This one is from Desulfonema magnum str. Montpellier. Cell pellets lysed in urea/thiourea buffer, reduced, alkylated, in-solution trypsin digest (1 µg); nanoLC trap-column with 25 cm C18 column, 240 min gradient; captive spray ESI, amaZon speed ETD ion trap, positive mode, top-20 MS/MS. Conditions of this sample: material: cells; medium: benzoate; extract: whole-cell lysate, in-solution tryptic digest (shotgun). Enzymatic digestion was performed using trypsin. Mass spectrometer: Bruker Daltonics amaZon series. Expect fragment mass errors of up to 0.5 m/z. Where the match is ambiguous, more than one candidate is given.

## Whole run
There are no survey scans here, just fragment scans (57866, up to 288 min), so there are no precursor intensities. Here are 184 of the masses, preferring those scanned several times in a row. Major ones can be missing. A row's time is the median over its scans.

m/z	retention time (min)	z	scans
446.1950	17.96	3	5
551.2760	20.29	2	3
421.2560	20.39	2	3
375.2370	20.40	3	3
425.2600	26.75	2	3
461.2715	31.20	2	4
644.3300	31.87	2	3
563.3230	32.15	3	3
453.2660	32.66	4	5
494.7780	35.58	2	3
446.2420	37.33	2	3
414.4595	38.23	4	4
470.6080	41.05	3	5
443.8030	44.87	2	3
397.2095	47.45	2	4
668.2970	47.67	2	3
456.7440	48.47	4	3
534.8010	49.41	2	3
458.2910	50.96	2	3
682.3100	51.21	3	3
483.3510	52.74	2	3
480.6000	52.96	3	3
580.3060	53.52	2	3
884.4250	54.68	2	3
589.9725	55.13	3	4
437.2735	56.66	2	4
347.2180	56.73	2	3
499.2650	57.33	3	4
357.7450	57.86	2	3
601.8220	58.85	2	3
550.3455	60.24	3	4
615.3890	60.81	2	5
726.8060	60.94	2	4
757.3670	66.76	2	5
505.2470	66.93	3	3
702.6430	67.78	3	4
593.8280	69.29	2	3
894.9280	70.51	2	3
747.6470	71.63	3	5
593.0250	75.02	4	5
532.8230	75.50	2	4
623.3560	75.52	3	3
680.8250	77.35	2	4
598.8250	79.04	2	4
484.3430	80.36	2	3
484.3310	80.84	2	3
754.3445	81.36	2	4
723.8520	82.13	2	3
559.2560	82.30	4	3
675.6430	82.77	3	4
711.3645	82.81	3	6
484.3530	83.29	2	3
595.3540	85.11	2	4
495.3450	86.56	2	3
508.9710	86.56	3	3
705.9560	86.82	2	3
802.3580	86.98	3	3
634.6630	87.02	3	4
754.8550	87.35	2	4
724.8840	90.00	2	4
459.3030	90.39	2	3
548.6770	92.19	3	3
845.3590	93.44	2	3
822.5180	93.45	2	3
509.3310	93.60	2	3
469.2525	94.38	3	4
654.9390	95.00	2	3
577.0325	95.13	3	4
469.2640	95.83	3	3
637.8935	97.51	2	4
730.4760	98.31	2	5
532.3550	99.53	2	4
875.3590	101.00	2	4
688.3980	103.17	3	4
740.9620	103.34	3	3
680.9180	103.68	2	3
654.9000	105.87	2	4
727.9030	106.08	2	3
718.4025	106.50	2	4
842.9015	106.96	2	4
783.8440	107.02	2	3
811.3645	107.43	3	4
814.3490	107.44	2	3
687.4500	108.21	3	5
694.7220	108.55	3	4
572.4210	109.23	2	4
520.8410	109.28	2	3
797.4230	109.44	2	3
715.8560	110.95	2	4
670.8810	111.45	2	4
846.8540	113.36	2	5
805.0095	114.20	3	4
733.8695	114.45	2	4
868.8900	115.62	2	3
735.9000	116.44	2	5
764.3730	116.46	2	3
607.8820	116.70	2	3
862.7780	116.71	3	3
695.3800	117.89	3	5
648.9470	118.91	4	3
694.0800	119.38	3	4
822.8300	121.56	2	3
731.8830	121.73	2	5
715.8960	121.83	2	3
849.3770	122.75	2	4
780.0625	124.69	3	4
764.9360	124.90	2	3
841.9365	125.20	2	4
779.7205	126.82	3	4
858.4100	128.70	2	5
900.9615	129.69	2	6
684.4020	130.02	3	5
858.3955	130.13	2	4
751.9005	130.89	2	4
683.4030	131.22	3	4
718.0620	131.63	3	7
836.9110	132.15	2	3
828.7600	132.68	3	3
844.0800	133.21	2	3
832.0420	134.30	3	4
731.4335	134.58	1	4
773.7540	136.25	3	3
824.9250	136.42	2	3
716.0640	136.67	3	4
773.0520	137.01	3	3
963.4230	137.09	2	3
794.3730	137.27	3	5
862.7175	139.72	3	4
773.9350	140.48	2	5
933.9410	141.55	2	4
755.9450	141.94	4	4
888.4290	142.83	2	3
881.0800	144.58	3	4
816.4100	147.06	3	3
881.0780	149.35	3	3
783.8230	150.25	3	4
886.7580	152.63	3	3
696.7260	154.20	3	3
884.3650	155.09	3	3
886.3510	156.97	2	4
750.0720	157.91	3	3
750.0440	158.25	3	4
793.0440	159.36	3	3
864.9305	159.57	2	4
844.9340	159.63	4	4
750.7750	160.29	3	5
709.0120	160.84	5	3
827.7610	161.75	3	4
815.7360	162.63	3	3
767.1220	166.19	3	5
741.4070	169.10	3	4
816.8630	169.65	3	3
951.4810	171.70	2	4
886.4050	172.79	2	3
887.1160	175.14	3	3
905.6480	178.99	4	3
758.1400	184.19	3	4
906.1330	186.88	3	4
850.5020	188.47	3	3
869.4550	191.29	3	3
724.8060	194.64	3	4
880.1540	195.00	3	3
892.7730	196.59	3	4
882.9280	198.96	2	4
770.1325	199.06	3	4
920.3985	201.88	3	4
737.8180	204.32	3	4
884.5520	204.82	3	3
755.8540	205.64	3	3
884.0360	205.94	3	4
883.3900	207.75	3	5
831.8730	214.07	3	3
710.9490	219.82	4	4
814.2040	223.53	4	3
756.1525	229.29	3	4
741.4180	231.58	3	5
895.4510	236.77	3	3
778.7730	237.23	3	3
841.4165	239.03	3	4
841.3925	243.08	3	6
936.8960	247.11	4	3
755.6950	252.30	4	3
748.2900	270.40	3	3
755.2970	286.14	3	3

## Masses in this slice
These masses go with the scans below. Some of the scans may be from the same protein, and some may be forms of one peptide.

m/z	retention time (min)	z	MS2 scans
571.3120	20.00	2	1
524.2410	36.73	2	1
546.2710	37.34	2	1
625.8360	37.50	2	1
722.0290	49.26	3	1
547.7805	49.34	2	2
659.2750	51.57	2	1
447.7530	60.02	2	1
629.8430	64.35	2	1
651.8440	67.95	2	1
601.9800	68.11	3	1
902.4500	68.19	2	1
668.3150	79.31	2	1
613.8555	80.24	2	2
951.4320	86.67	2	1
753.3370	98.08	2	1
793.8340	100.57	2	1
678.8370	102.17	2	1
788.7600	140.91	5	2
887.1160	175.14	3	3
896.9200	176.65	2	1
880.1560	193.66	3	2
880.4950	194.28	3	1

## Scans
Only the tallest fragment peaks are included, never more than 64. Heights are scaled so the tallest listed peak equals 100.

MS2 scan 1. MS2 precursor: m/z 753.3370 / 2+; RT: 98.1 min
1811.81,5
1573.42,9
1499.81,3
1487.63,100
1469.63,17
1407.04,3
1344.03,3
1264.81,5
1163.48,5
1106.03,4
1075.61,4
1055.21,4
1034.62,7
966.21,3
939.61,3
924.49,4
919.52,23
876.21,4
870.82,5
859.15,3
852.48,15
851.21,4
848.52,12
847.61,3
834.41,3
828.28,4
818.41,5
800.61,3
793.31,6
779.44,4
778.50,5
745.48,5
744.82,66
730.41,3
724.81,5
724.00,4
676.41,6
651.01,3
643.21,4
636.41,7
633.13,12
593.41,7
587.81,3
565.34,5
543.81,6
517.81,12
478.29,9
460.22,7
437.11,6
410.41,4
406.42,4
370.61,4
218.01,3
Peaks accounted for:
  478.29 y(4)
  565.34 y(5) +S
  636.41 y(6) +A
  919.52 y(8) +PW
  1034.62 y(9) +D
  517.81 y(9)(2+)
  1163.48 y(10) +E
  633.13 y(11)(2+) +T
  852.48 b(7)-18
  924.49 b(8)-17
  744.82 prec-18(2+)
Top candidate: QLTEDPWASAMEK - 99%

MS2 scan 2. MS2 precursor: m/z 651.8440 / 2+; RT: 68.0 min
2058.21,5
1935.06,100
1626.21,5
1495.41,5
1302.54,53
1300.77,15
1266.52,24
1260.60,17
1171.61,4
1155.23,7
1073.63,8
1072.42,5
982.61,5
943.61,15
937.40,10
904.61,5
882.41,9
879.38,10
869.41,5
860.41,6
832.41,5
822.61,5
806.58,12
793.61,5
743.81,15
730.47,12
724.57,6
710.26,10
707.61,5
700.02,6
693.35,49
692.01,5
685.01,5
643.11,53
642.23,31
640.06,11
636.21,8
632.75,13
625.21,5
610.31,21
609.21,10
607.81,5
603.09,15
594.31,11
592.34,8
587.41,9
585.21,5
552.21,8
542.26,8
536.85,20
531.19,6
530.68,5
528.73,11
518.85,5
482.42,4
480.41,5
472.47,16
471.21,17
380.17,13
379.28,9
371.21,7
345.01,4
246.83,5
Peaks accounted for:
  379.28 y(3) +FGR
  693.35 y(6) +NTV
  806.58 y(7) +I
  943.61 y(8) +H
  472.47 y(8)(2+)
  1072.42 y(9) +E
  536.85 y(9)(2+)
  1171.61 y(10) +V
  610.31 b(5)
  724.57 b(6) +N
  592.34 b(5)-18
  643.11 prec-18(2+)
Top candidate: MVEHINTVFGR - 95%

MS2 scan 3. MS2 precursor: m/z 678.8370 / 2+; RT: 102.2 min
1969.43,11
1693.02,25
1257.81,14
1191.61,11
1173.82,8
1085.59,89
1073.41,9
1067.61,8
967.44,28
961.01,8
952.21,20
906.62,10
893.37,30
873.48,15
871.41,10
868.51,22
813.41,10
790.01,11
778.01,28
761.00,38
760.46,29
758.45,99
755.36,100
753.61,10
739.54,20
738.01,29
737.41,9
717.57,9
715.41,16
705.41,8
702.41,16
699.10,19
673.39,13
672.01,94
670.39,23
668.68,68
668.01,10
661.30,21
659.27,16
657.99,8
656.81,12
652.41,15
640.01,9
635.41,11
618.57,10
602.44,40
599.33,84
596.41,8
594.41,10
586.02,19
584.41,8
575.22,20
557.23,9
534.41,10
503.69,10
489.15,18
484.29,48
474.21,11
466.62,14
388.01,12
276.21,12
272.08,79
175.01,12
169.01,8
Peaks accounted for:
  175.01 y(1) +R
  272.08 y(2) +P
  484.29 y(4) +PD
  599.33 y(5) +D
  755.36 y(7) +GV
  868.51 y(8) +L
  967.44 y(9) +V
  489.15 b(4)
  602.44 b(5) +L
  659.27 b(6) +G
  758.45 b(7) +V
  873.48 b(8) +D
  1085.59 b(10) +PD
  737.41 y(7)-18
  1191.61 y(11)-18
  596.41 y(11)-18(2+)
  584.41 b(5)-18
  1067.61 b(10)-18
Top candidate: M[Oxidation]IEVLGVDPDPR - 99%

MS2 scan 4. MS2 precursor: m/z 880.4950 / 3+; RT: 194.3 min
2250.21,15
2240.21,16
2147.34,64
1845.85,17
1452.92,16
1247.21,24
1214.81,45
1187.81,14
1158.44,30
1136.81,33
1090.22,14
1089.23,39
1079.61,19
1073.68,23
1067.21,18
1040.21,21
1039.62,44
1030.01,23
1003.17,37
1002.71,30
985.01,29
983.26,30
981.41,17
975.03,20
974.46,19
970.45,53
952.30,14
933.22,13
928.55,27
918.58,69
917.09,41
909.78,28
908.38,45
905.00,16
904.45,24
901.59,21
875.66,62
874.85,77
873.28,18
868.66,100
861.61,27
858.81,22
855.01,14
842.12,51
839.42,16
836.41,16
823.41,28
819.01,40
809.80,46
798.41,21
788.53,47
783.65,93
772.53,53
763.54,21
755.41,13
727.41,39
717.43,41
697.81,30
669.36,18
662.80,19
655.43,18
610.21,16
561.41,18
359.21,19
Peaks accounted for:
  788.53 y(7)
  901.59 y(8) +I
  1002.71 y(9) +T
  1073.68 y(10) +A
  662.80 y(12)(2+) +HI
  697.81 y(13)(2+) +A
  839.42 y(16)(2+) +ILG
  918.58 y(18)(2+) +SA
  983.26 y(19)(2+) +E
  1039.62 y(20)(2+) +L
  1089.23 y(21)(2+) +V
  772.53 y(22)(3+) +H
  809.80 y(23)(3+) +L
  842.12 y(24)(3+) +P
  727.41 b(14)(2+)
  975.03 b(19)(2+)
  1247.21 b(24)(2+)
  909.78 y(18)-18(2+)
Top candidate: N[Deamidated]PLHVLESAILGAHIATIPFNVLAK - 55%; alternatively NPLHVLESAILGAHIATIPFNVLAK picked at isotope +1 - 30%

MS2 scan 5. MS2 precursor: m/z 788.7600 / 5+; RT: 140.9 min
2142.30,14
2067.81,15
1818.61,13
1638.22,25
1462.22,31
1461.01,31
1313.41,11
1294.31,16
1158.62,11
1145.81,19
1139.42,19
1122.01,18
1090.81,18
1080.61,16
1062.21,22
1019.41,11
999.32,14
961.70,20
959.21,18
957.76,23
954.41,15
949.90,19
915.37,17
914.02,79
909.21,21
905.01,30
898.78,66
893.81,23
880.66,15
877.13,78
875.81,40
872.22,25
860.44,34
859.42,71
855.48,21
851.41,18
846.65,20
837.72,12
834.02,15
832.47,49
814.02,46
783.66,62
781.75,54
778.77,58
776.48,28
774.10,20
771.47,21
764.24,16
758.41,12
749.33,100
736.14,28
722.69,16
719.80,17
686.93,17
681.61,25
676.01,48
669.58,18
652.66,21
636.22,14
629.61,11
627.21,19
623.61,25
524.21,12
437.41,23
Peaks accounted for:
  629.61 y(10)(2+)
  686.93 y(11)(2+) +D
  832.47 y(13)(2+) +YQ
  914.02 y(14)(2+) +Y
  681.61 y(16)(3+) +TN
  898.78 y(21)(3+)
  524.21 b(8)(2+)
  893.81 b(14)(2+)
  949.90 b(15)(2+) +L
  1019.41 a(8)
Top candidate: C[Carbamidomethyl]EFAC[Carbamidomethyl]YDTQAIC[Carbamidomethyl]HELTNYYQDELHRPAFPYK - 90%

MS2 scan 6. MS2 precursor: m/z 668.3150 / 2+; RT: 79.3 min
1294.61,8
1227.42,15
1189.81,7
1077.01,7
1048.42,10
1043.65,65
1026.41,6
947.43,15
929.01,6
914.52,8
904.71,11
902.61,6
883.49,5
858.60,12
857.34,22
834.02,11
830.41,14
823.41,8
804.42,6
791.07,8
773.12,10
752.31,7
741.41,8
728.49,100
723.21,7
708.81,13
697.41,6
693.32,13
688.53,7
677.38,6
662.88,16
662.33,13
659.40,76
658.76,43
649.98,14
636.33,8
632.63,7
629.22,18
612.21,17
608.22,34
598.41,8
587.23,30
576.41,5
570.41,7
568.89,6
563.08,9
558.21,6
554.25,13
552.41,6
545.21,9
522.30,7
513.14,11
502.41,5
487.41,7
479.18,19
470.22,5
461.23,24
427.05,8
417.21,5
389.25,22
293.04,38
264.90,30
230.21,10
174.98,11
Peaks accounted for:
  174.98 y(1) +R
  389.25 y(3) +TL
  502.41 y(4) +L
  728.49 y(6) +PE
  857.34 y(7) +E
  1043.65 y(9) +GE
  522.30 y(9)(2+)
  293.04 b(2) +YE
  479.18 b(4) +GE
  608.22 b(5) +E
  947.43 b(8) +PEL
  1048.42 b(9) +T
  1026.41 y(9)-17
  461.23 b(4)-18
  264.90 a(2)
  677.38 a(6)
  659.40 prec-18(2+)
Top candidate: YEGEEPELTLR - 99%

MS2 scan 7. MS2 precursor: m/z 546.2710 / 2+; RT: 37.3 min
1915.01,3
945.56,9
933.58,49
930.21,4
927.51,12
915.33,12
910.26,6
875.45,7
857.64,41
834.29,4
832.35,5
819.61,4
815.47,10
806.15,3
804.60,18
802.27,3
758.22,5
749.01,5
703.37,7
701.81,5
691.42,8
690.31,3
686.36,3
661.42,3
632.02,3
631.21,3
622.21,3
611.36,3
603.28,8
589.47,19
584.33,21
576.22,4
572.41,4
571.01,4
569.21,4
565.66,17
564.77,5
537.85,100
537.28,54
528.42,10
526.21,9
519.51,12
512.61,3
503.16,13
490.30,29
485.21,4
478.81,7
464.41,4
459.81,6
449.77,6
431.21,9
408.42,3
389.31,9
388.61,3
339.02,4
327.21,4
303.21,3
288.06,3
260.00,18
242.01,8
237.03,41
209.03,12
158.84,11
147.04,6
Peaks accounted for:
  147.04 y(1) +K
  389.31 y(3) +EI
  490.30 y(4) +T
  589.47 y(5) +V
  690.31 y(6) +T
  804.60 y(7) +N
  933.58 y(8) +E
  158.84 b(2) +SA
  288.06 b(3) +E
  703.37 b(7)
  832.35 b(8) +E
  945.56 b(9) +I
  572.41 y(5)-17
  485.21 b(5)-18
  584.33 b(6)-18
  686.36 b(7)-17
  815.47 b(8)-17
  927.51 b(9)-18
  260.00 a(3) or y(2)
  503.16 b(5) or y(9)(2+)
  537.28 prec-18(2+)
Top candidate: SAENTVTEIK - 99%

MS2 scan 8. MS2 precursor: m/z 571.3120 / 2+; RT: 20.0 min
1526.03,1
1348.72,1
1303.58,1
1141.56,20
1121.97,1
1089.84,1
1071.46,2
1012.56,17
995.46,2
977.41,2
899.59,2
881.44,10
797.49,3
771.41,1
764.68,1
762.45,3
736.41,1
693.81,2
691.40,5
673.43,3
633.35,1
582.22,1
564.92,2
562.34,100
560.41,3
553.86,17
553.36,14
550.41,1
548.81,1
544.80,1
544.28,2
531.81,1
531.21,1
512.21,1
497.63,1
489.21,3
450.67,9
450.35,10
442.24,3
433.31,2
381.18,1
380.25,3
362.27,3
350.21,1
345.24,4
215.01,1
Peaks accounted for:
  345.24 y(3) +PTK
  560.41 y(5) +SK
  691.40 y(6) +M
  762.45 y(7) +A
  450.35 y(8)(2+) +H
  1012.56 y(9) +L
  380.25 b(3) +ELH
  797.49 b(7)
  673.43 y(6)-18
  881.44 y(8)-18
  362.27 b(3)-18
  433.31 b(4)-18
  562.34 prec-18(2+)
Top candidate: ELHAMSKPTK - 99%

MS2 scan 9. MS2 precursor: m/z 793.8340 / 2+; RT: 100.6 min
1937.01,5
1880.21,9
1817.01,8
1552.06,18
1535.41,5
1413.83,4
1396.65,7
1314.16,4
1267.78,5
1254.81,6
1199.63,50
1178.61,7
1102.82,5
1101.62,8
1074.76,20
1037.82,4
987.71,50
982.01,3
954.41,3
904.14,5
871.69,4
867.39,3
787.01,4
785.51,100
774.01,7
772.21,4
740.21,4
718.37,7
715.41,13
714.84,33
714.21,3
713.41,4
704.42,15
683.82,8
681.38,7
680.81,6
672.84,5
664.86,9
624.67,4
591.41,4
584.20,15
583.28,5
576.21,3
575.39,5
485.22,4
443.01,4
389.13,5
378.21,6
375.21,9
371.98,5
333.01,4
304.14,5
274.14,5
Peaks accounted for:
  304.14 y(2) +ER
  375.21 y(3) +A
  575.39 y(5) +TV
  704.42 y(6) +E
  987.71 y(8) +PW
  1199.63 y(10) +PD
  664.86 y(11)(2+) +E
  485.22 b(4)
  591.41 y(10)-18(2+)
  583.28 b(5)-17
Top candidate: [Gln->pyro-Glu]-QM[Oxidation]EPDPWETVAER - 95%

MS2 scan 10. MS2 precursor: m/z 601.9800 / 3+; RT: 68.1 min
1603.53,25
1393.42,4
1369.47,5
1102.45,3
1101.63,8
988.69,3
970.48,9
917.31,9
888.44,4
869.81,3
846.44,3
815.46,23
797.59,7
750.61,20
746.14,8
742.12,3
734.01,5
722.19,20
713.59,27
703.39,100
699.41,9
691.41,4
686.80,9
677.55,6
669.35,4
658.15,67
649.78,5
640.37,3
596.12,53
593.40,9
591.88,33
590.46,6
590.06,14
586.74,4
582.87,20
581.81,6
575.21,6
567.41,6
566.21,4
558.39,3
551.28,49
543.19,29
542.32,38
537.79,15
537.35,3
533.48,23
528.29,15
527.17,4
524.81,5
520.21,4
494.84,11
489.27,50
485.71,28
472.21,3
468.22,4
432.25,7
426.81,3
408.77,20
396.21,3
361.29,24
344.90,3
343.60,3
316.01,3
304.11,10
Peaks accounted for:
  304.11 y(2) +ER
  361.29 y(3) +G
  432.25 y(4) +A
  489.27 y(5) +G
  703.39 y(7) +VD
  408.77 y(8)(2+) +I
  917.31 y(9) +T
  746.14 y(14)(2+)
  988.69 b(9)
  494.84 b(9)(2+)
  1101.63 b(10) +I
  551.28 b(10)(2+)
  658.15 b(12)(2+) +VD
  686.80 b(13)(2+) +G
  722.19 b(14)(2+) +A
  815.46 b(16)(2+) +GE
  472.21 y(5)-17
  970.48 b(9)-18
  485.71 b(9)-18(2+)
  542.32 b(10)-18(2+)
  591.88 b(11)-18(2+)
  713.59 b(14)-18(2+)
  596.12 prec-18(3+)
  1102.45 b(10) iso1
Top candidate: ISIDKDNTTIVDGAGER - 99%

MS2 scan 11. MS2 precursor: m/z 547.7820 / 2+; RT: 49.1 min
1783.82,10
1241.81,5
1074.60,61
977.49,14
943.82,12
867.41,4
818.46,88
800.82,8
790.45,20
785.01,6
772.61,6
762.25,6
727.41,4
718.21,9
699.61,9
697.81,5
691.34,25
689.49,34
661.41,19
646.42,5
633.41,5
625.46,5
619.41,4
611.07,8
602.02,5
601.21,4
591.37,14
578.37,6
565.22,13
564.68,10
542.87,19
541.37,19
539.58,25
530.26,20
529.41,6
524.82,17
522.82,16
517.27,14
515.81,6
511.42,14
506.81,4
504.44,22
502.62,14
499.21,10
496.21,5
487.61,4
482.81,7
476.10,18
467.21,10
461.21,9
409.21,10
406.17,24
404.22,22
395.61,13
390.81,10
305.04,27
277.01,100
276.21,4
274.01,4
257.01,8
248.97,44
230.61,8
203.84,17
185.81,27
Peaks accounted for:
  305.04 y(3) +TGK
  404.22 y(4) +V
  689.49 y(7) +GEV
  818.46 y(8) +E
  277.01 b(2) +FE
  406.17 b(3) +E
  691.34 b(6) +GEV
  790.45 b(7) +V
  248.97 a(2)
  762.25 a(7)
  539.58 prec-17(2+)
Top candidate: FEEGEVVTGK - 98%

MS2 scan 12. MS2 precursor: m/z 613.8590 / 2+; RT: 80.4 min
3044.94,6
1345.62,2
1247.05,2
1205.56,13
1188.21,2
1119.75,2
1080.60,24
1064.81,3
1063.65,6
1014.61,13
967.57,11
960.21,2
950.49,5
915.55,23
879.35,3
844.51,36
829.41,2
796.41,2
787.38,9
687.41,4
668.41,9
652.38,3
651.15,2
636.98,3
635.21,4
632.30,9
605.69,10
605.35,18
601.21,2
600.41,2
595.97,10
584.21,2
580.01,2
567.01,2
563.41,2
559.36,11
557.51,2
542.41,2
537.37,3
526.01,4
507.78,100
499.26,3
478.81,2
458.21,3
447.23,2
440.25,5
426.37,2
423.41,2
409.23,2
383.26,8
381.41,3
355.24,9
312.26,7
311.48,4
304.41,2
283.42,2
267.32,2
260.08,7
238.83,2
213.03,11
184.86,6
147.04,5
Peaks accounted for:
  147.04 y(1) +K
  260.08 y(2) +I
  559.36 y(5) +PMA
  787.38 y(7) +NN
  844.51 y(8) +G
  915.55 y(9) +A
  458.21 y(9)(2+)
  1014.61 y(10) +V
  507.78 y(10)(2+)
  213.03 b(2) +LV
  312.26 b(3) +V
  383.26 b(4) +A
  440.25 b(5) +G
  668.41 b(7) +NN
  967.57 b(10) +PMA
  1080.60 b(11) +I
  542.41 y(5)-17
  537.37 b(6)-17
  651.15 b(7)-17
  879.35 b(9)-17
  950.49 b(10)-17
  1063.65 b(11)-17
  355.24 a(4)
  605.69 prec-17(2+)
  1064.81 b(11)-17 iso1
Top candidate: LVVAGNNPMAIK - 99%

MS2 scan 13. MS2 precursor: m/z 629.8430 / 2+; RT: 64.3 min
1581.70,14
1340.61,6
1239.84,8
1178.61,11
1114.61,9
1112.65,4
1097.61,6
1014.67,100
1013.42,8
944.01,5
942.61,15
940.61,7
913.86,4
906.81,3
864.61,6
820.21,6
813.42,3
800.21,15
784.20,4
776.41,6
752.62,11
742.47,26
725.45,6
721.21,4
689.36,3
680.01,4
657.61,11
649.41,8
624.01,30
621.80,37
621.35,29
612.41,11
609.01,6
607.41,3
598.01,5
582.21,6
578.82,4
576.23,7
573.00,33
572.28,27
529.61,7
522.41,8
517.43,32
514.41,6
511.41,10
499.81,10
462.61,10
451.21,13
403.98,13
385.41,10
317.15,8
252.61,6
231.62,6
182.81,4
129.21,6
Peaks accounted for:
  317.15 y(3) +AVK
  517.43 y(5) +AE
  451.21 y(8)(2+) +RID
  1014.67 y(9) +I
  572.28 y(10)(2+) +E
  514.41 b(4)
  742.47 b(6) +ID
  813.42 b(7) +A
  942.61 b(8) +E
  1013.42 b(9) +A
  1112.65 b(10) +V
  129.21 y(1)-18
  725.45 b(6)-17
  621.80 prec-17(2+)
Top candidate: DEIRIDAEAVK - 99%

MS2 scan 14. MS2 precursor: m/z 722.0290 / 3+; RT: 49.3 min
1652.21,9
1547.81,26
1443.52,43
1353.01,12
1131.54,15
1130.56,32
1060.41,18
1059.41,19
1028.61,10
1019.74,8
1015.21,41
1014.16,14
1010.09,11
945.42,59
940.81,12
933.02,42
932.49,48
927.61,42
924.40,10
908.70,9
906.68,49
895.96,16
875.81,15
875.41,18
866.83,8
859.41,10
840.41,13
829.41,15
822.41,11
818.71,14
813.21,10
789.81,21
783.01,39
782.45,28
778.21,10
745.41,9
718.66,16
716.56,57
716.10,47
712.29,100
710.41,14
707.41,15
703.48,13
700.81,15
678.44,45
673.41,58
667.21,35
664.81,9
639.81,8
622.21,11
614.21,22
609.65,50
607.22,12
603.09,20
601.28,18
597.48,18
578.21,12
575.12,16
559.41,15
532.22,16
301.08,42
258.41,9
Peaks accounted for:
  906.68 y(8)
  609.65 y(11)(2+) +IAK
  782.45 y(14)(2+) +ESE
  840.41 y(15)(2+) +D
  875.41 y(16)(2+) +A
  932.49 y(17)(2+) +N
  622.21 y(17)(3+)
  1014.16 y(18)(2+) +Y
  301.08 b(2) +HY
  601.28 b(5) +NAD
  1059.41 b(9)
  1130.56 b(10) +A
  678.44 b(12)(2+) +KP
  597.48 b(16)(3+)
  945.42 b(17)(2+) +V
  673.41 b(18)(3+) +E
  712.29 b(6)-18
  716.10 prec-18(3+)
  1131.54 b(10) iso1
Top candidate: HYNADESEIAKPSPHIVEK - 99%

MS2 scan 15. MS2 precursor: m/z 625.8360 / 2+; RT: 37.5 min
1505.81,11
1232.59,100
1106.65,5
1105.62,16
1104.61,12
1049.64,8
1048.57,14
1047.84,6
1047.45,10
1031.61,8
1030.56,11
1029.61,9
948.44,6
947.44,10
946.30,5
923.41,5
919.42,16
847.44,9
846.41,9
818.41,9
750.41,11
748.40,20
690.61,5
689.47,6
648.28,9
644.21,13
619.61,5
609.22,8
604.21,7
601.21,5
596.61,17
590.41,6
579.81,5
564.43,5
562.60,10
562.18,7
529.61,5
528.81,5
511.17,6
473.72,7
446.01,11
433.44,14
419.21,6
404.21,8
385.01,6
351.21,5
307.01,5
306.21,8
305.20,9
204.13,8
Against scan 11, the neutral mass is about 156.11 Da heavier. The peaks in common include that scan's y(3), y(4), y(7) and y(8). Shifted by that mass: that scan's b(2) to 433.44 (b(3) here), b(3) to 562.60 (b(4) here), b(6) to 847.44 (b(7) here), b(7) to 946.30 (b(8) here).
Peaks accounted for:
  204.13 y(2) +GK
  305.20 y(3) +T
  404.21 y(4) +V
  689.47 y(7) +GEV
  818.41 y(8) +E
  947.44 y(9) +E
  433.44 b(3) +RFE
  562.60 b(4) +E
  748.40 b(6) +GE
  847.44 b(7) +V
  946.30 b(8) +V
  1047.45 b(9) +T
  1104.61 b(10) +G
  601.21 b(5)-18
  1029.61 b(9)-18
  1030.56 b(9)-17
  948.44 y(9) iso1
  1031.61 b(9)-17 iso1
Top candidate: RFEEGEVVTGK - 99%

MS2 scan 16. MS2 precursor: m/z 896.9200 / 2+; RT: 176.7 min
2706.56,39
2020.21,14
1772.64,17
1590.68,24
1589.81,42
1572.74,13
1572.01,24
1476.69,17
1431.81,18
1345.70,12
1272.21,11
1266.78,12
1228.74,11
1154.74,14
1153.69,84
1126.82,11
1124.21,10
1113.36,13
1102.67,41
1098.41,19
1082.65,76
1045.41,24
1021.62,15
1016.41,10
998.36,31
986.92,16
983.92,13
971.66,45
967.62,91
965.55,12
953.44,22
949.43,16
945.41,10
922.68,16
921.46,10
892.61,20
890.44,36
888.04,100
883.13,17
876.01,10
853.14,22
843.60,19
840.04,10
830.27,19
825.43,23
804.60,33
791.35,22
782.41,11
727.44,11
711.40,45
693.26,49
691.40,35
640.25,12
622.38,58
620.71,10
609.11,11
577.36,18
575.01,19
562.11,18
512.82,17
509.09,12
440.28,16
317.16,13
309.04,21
Peaks accounted for:
  317.16 y(3) +IGK
  691.40 y(6) +NEM
  804.60 y(7) +L
  967.62 y(8) +Y
  1082.65 y(9) +D
  1153.69 y(10) +A
  1266.78 y(11) +I
  840.04 y(15)(2+)
  440.28 b(4)
  711.40 b(7) +SIA
  1102.67 b(10) +DYL
  1345.70 b(12) +NE
  1476.69 b(13) +M
  1589.81 b(14) +I
  622.38 b(6)-18
  971.66 b(9)-18
  577.36 y(5) or y(10)(2+)
  888.04 prec-18(2+)
  1154.74 y(10) iso1
  1590.68 b(14) iso1
Top candidate: NPDLSIADYLNEMIGK - 99%

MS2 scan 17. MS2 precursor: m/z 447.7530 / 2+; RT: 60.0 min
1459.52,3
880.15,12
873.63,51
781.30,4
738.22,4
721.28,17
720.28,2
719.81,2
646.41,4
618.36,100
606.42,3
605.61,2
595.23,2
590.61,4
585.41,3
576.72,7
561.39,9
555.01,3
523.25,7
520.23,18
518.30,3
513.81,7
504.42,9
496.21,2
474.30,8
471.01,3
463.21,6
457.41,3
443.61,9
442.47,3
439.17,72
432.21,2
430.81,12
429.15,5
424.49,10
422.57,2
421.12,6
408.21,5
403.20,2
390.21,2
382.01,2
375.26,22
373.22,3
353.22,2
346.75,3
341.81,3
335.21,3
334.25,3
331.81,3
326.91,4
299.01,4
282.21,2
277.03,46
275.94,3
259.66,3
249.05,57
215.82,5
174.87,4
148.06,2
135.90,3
Peaks accounted for:
  375.26 y(3) +SLR
  474.30 y(4) +V
  561.39 y(5) +S
  618.36 y(6) +G
  781.30 y(7) +Y
  277.03 b(2) +LY
  334.25 b(3) +G
  421.12 b(4) +S
  520.23 b(5) +V
  720.28 b(7) +SL
  403.20 b(4)-18
  249.05 a(2)
  439.17 prec-18(2+)
Top candidate: LYGSVSLR - 99%

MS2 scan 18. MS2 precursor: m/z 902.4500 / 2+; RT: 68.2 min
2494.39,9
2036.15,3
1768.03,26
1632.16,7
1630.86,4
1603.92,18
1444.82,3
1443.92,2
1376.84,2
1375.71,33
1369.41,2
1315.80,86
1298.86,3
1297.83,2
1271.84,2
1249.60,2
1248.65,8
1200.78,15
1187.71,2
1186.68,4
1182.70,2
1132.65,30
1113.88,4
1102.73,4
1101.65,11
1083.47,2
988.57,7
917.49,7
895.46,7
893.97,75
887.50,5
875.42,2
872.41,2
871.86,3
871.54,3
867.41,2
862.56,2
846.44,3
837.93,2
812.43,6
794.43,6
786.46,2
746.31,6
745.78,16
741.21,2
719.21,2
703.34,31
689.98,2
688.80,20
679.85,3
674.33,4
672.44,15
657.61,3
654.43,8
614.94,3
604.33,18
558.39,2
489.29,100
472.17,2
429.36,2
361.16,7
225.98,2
Same neutral mass as scan 10, at another charge and at about the same time. Recurring here: scan 10's b(9), b(10), y(3), y(5), y(7), y(9) and y(14)(2+).
Peaks accounted for:
  361.16 y(3) +GER
  489.29 y(5) +GA
  604.33 y(6) +D
  703.34 y(7) +V
  917.49 y(9) +TI
  1132.65 y(11) +NT
  1375.71 y(13) +KD
  688.80 y(13)(2+)
  745.78 y(14)(2+) +D
  1603.92 y(15) +I
  429.36 b(4)
  672.44 b(6) +KD
  786.46 b(7) +N
  887.50 b(8) +T
  988.57 b(9) +T
  1101.65 b(10) +I
  1200.78 b(11) +V
  1315.80 b(12) +D
  1443.92 b(14) +GA
  472.17 y(5)-17
  654.43 b(6)-18
  1182.70 b(11)-18
  1297.83 b(12)-18
  1298.86 b(12)-17
  1102.73 b(10) iso1
  1376.84 y(13) iso1
Top candidate: ISIDKDNTTIVDGAGER - 99%

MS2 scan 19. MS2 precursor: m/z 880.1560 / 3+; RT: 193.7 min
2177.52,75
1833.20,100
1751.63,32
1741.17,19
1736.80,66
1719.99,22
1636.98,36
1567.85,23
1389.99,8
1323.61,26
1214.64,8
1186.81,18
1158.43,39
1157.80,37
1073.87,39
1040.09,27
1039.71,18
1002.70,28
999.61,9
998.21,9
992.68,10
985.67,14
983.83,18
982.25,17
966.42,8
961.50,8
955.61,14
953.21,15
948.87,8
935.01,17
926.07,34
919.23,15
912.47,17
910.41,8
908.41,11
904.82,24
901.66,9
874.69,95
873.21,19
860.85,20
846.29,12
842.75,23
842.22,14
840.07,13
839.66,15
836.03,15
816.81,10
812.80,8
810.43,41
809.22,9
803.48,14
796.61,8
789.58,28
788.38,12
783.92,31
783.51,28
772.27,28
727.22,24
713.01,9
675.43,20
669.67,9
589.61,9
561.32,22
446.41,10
Peaks accounted for:
  788.38 y(7)
  901.66 y(8) +I
  1002.70 y(9) +T
  1073.87 y(10) +A
  1186.81 y(11) +I
  1323.61 y(12) +H
  839.66 y(16)(2+)
  2177.52 y(21)
  1157.80 y(22)(2+) +H
  772.27 y(22)(3+)
  1214.64 y(23)(2+) +L
  561.32 b(5)
  803.48 b(7) +LE
  961.50 b(9) +SA
  727.22 b(14)(2+)
  783.92 b(15)(2+) +I
  1636.98 b(16) +A
  926.07 b(18)(2+) +TI
  985.67 y(9)-17
  910.41 y(18)-17(2+)
  1719.99 b(17)-18
  1833.20 b(18)-18
  966.42 b(19)-17(2+)
Top candidate: NPLHVLESAILGAHIATIPFNVLAK - 99%

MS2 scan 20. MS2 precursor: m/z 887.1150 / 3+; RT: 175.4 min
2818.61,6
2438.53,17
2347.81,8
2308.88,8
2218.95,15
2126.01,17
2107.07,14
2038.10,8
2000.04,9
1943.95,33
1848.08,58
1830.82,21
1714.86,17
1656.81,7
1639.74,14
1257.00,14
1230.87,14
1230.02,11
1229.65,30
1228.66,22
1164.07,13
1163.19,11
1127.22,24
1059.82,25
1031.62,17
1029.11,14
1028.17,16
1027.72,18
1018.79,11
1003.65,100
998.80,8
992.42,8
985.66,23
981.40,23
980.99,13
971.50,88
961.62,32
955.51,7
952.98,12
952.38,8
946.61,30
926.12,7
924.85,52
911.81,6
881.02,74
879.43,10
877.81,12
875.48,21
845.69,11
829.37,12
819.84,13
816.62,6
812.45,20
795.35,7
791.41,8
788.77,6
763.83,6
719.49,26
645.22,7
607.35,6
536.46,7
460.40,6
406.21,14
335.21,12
Peaks accounted for:
  335.21 y(3) +MGK
  406.21 y(4) +A
  719.49 y(7) +IAE
  946.61 y(9) +NI
  1003.65 y(10) +G
  788.77 y(15)(2+)
  845.69 y(16)(2+) +N
  881.02 y(17)(2+) +A
  1848.08 y(18) +S
  924.85 y(18)(2+)
  981.40 y(19)(2+) +I
  1031.62 y(20)(2+) +T
  812.45 b(8)
  1656.81 b(16)
  829.37 b(16)(2+)
  1027.72 b(20)(2+)
  1163.19 b(23)(2+) +AEA
  1228.66 b(24)(2+) +M
  985.66 y(10)-18
  1018.79 b(20)-18(2+)
  2107.07 b(21)-18
  1257.00 y(25)-18(2+) or b(25)(2+)
Top candidate: EIAQVGTISANNDETIGNIIAEAMGK - 90%

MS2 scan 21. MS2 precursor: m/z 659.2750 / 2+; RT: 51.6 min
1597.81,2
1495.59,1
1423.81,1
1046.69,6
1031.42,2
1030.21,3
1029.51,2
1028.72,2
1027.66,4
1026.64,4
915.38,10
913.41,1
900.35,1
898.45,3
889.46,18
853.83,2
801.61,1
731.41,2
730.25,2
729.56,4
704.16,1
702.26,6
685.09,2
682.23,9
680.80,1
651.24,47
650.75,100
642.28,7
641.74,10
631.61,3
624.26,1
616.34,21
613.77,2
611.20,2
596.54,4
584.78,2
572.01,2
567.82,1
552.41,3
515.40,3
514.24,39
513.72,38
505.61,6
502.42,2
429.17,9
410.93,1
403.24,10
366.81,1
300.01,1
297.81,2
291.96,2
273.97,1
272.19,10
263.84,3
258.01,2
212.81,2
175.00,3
Peaks accounted for:
  175.00 y(1) +R
  272.19 y(2) +P
  403.24 y(3) +M
  502.42 y(4) +V
  616.34 y(5) +N
  729.56 y(6) +I
  889.46 y(7) +C[Carbamidomethyl]
  1026.64 y(8) +H
  514.24 y(8)(2+)
  429.17 b(3) +C[Carbamidomethyl]MH
  702.26 b(5) +C[Carbamidomethyl]I
  915.38 b(7) +NV
  898.45 b(7)-17
  1029.51 b(8)-17
  651.24 prec-17(2+)
  1027.66 y(8) iso1
Top candidate: C[Carbamidomethyl]MHC[Carbamidomethyl]INVMPR - 99%

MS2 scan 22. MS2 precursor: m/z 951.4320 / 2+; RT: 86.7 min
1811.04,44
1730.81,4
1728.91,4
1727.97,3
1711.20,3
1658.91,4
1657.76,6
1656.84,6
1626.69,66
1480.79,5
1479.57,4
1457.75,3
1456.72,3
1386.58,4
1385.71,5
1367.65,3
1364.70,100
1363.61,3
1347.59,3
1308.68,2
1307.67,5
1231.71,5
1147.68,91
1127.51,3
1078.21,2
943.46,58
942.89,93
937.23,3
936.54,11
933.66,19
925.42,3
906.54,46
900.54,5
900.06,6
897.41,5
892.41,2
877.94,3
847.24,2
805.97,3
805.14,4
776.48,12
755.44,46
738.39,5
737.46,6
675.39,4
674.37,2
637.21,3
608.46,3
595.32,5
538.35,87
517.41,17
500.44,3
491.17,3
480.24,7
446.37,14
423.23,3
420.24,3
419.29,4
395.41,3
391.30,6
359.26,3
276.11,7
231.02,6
Peaks accounted for:
  359.26 y(3) +IAR
  446.37 y(4) +S
  517.41 y(5) +A
  776.48 y(7) +C[Carbamidomethyl]V
  936.54 y(8) +C[Carbamidomethyl]
  1147.68 y(10) +PN
  1307.67 y(11) +C[Carbamidomethyl]
  1364.70 y(12) +G
  1479.57 y(13) +D
  1626.69 y(14) +F
  877.94 y(15)(2+) +K
  423.23 b(3) +FKF
  538.35 b(4) +D
  595.32 b(5) +G
  755.44 b(6) +C[Carbamidomethyl]
  1385.71 b(11)
  1456.72 b(12) +A
  1656.84 b(14) +SI
  1727.97 b(15) +A
  500.44 y(5)-17
  1347.59 y(12)-17
  737.46 b(6)-18
  1367.65 b(11)-18
  395.41 a(3)
  942.89 prec-18(2+)
  1308.68 y(11) iso1
  1386.58 b(11) iso1
  1457.75 b(12) iso1
  1657.76 b(14) iso1
Top candidate: FKFDGC[Carbamidomethyl]PNC[Carbamidomethyl]C[Carbamidomethyl]VASIAR - 99%

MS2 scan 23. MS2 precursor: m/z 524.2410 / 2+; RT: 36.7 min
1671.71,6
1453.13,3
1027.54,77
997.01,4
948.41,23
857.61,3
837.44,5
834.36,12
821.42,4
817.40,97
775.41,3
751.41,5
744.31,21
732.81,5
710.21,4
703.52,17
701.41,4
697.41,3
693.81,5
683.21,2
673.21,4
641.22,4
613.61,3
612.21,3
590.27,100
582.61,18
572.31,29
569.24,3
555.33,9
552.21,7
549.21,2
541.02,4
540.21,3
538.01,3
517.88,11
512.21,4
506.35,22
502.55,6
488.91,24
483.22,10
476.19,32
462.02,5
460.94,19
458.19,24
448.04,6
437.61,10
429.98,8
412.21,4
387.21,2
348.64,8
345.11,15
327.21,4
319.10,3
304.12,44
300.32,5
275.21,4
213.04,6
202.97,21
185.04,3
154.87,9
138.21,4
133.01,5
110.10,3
Peaks accounted for:
  304.12 y(2) +ER
  476.19 y(4) +GD
  590.27 y(5) +N
  703.52 y(6) +I
  817.40 y(7) +N
  948.41 y(8) +M
  345.11 b(3) +VMN
  458.19 b(4) +I
  572.31 b(5) +N
  744.31 b(7) +GD
  213.04 b(2)-18
  327.21 b(3)-18
  555.33 b(5)-17
  612.21 b(6)-17
  202.97 a(2)
Top candidate: VMNINGDER - 99%

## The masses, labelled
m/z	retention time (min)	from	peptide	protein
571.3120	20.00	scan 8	ELHAMSKPTK	groL
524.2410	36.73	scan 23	VMNINGDER	Small ribosomal subunit protein bS1 (A0A975BTX8)
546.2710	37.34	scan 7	SAENTVTEIK	Reductase domain-containing protein (A0A975GM36)
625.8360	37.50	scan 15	RFEEGEVVTGK	Small ribosomal subunit protein bS1 (A0A975BTX8)
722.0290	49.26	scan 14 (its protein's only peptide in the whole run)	HYNADESEIAKPSPHIVEK	Uridine phosphorylase (A0A975BQY8) (rests on one peptide)
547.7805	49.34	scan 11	FEEGEVVTGK	Small ribosomal subunit protein bS1 (A0A975BTX8)
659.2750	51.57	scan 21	C[Carbamidomethyl]MHC[Carbamidomethyl]INVMPR	dsrA
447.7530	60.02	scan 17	LYGSVSLR	rplI
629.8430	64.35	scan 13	DEIRIDAEAVK	dsrA
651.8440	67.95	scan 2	MVEHINTVFGR	Reductase domain-containing protein (A0A975GM36)
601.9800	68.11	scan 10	ISIDKDNTTIVDGAGER	groL
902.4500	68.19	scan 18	ISIDKDNTTIVDGAGER	groL
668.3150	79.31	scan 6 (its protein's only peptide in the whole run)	YEGEEPELTLR	Peptidoglycan binding domain-containing protein (A0A975BVJ8) (rests on one peptide)
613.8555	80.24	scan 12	LVVAGNNPMAIK	groL
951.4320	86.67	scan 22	FKFDGC[Carbamidomethyl]PNC[Carbamidomethyl]C[Carbamidomethyl]VASIAR	dsrA
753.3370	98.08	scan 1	QLTEDPWASAMEK	Small ribosomal subunit protein bS1 (A0A975BTX8)
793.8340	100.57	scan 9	[Gln->pyro-Glu]-QM[Oxidation]EPDPWETVAER	Small ribosomal subunit protein bS1 (A0A975BTX8)
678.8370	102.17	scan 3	M[Oxidation]IEVLGVDPDPR	dsrA
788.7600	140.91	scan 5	C[Carbamidomethyl]EFAC[Carbamidomethyl]YDTQAIC[Carbamidomethyl]HELTNYYQDELHRPAFPYK	dsrA
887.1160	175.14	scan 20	EIAQVGTISANNDETIGNIIAEAMGK	groL
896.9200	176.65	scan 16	NPDLSIADYLNEMIGK	tsf
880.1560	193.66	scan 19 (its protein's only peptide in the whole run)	NPLHVLESAILGAHIATIPFNVLAK	tal (rests on one peptide)
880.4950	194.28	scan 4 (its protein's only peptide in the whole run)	N[Deamidated]PLHVLESAILGAHIATIPFNVLAK (modification uncertain)	tal (rests on one peptide)

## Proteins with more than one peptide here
- Scans 1, 9, 11, 15 and 23: 5 peptides of Small ribosomal subunit protein bS1 (dnm_076230, A0A975BTX8). These scans cover residues 61-71, 304-316, 478-490 and 548-556 of its 610 residues.
- Scans 2 and 7: 2 peptides of Reductase domain-containing protein (dnm_023000, A0A975GM36). These scans cover residues 41-50 and 72-82 of its 251 residues.
- Scans 3, 5, 13, 21 and 22: 5 peptides of Sulfite reductase, dissimilatory-type, subunit alpha (dsrA, A0A975GRQ8). These scans cover residues 183-213, 216-231, 242-252, 306-315 and 392-403 of its 438 residues.
- Scans 8, 10, 12, 18 and 20: 4 peptides of Chaperonin GroEL (groL, A0A975BVW0). These scans cover residues 105-116, 129-138, 142-167 and 322-338 of its 548 residues.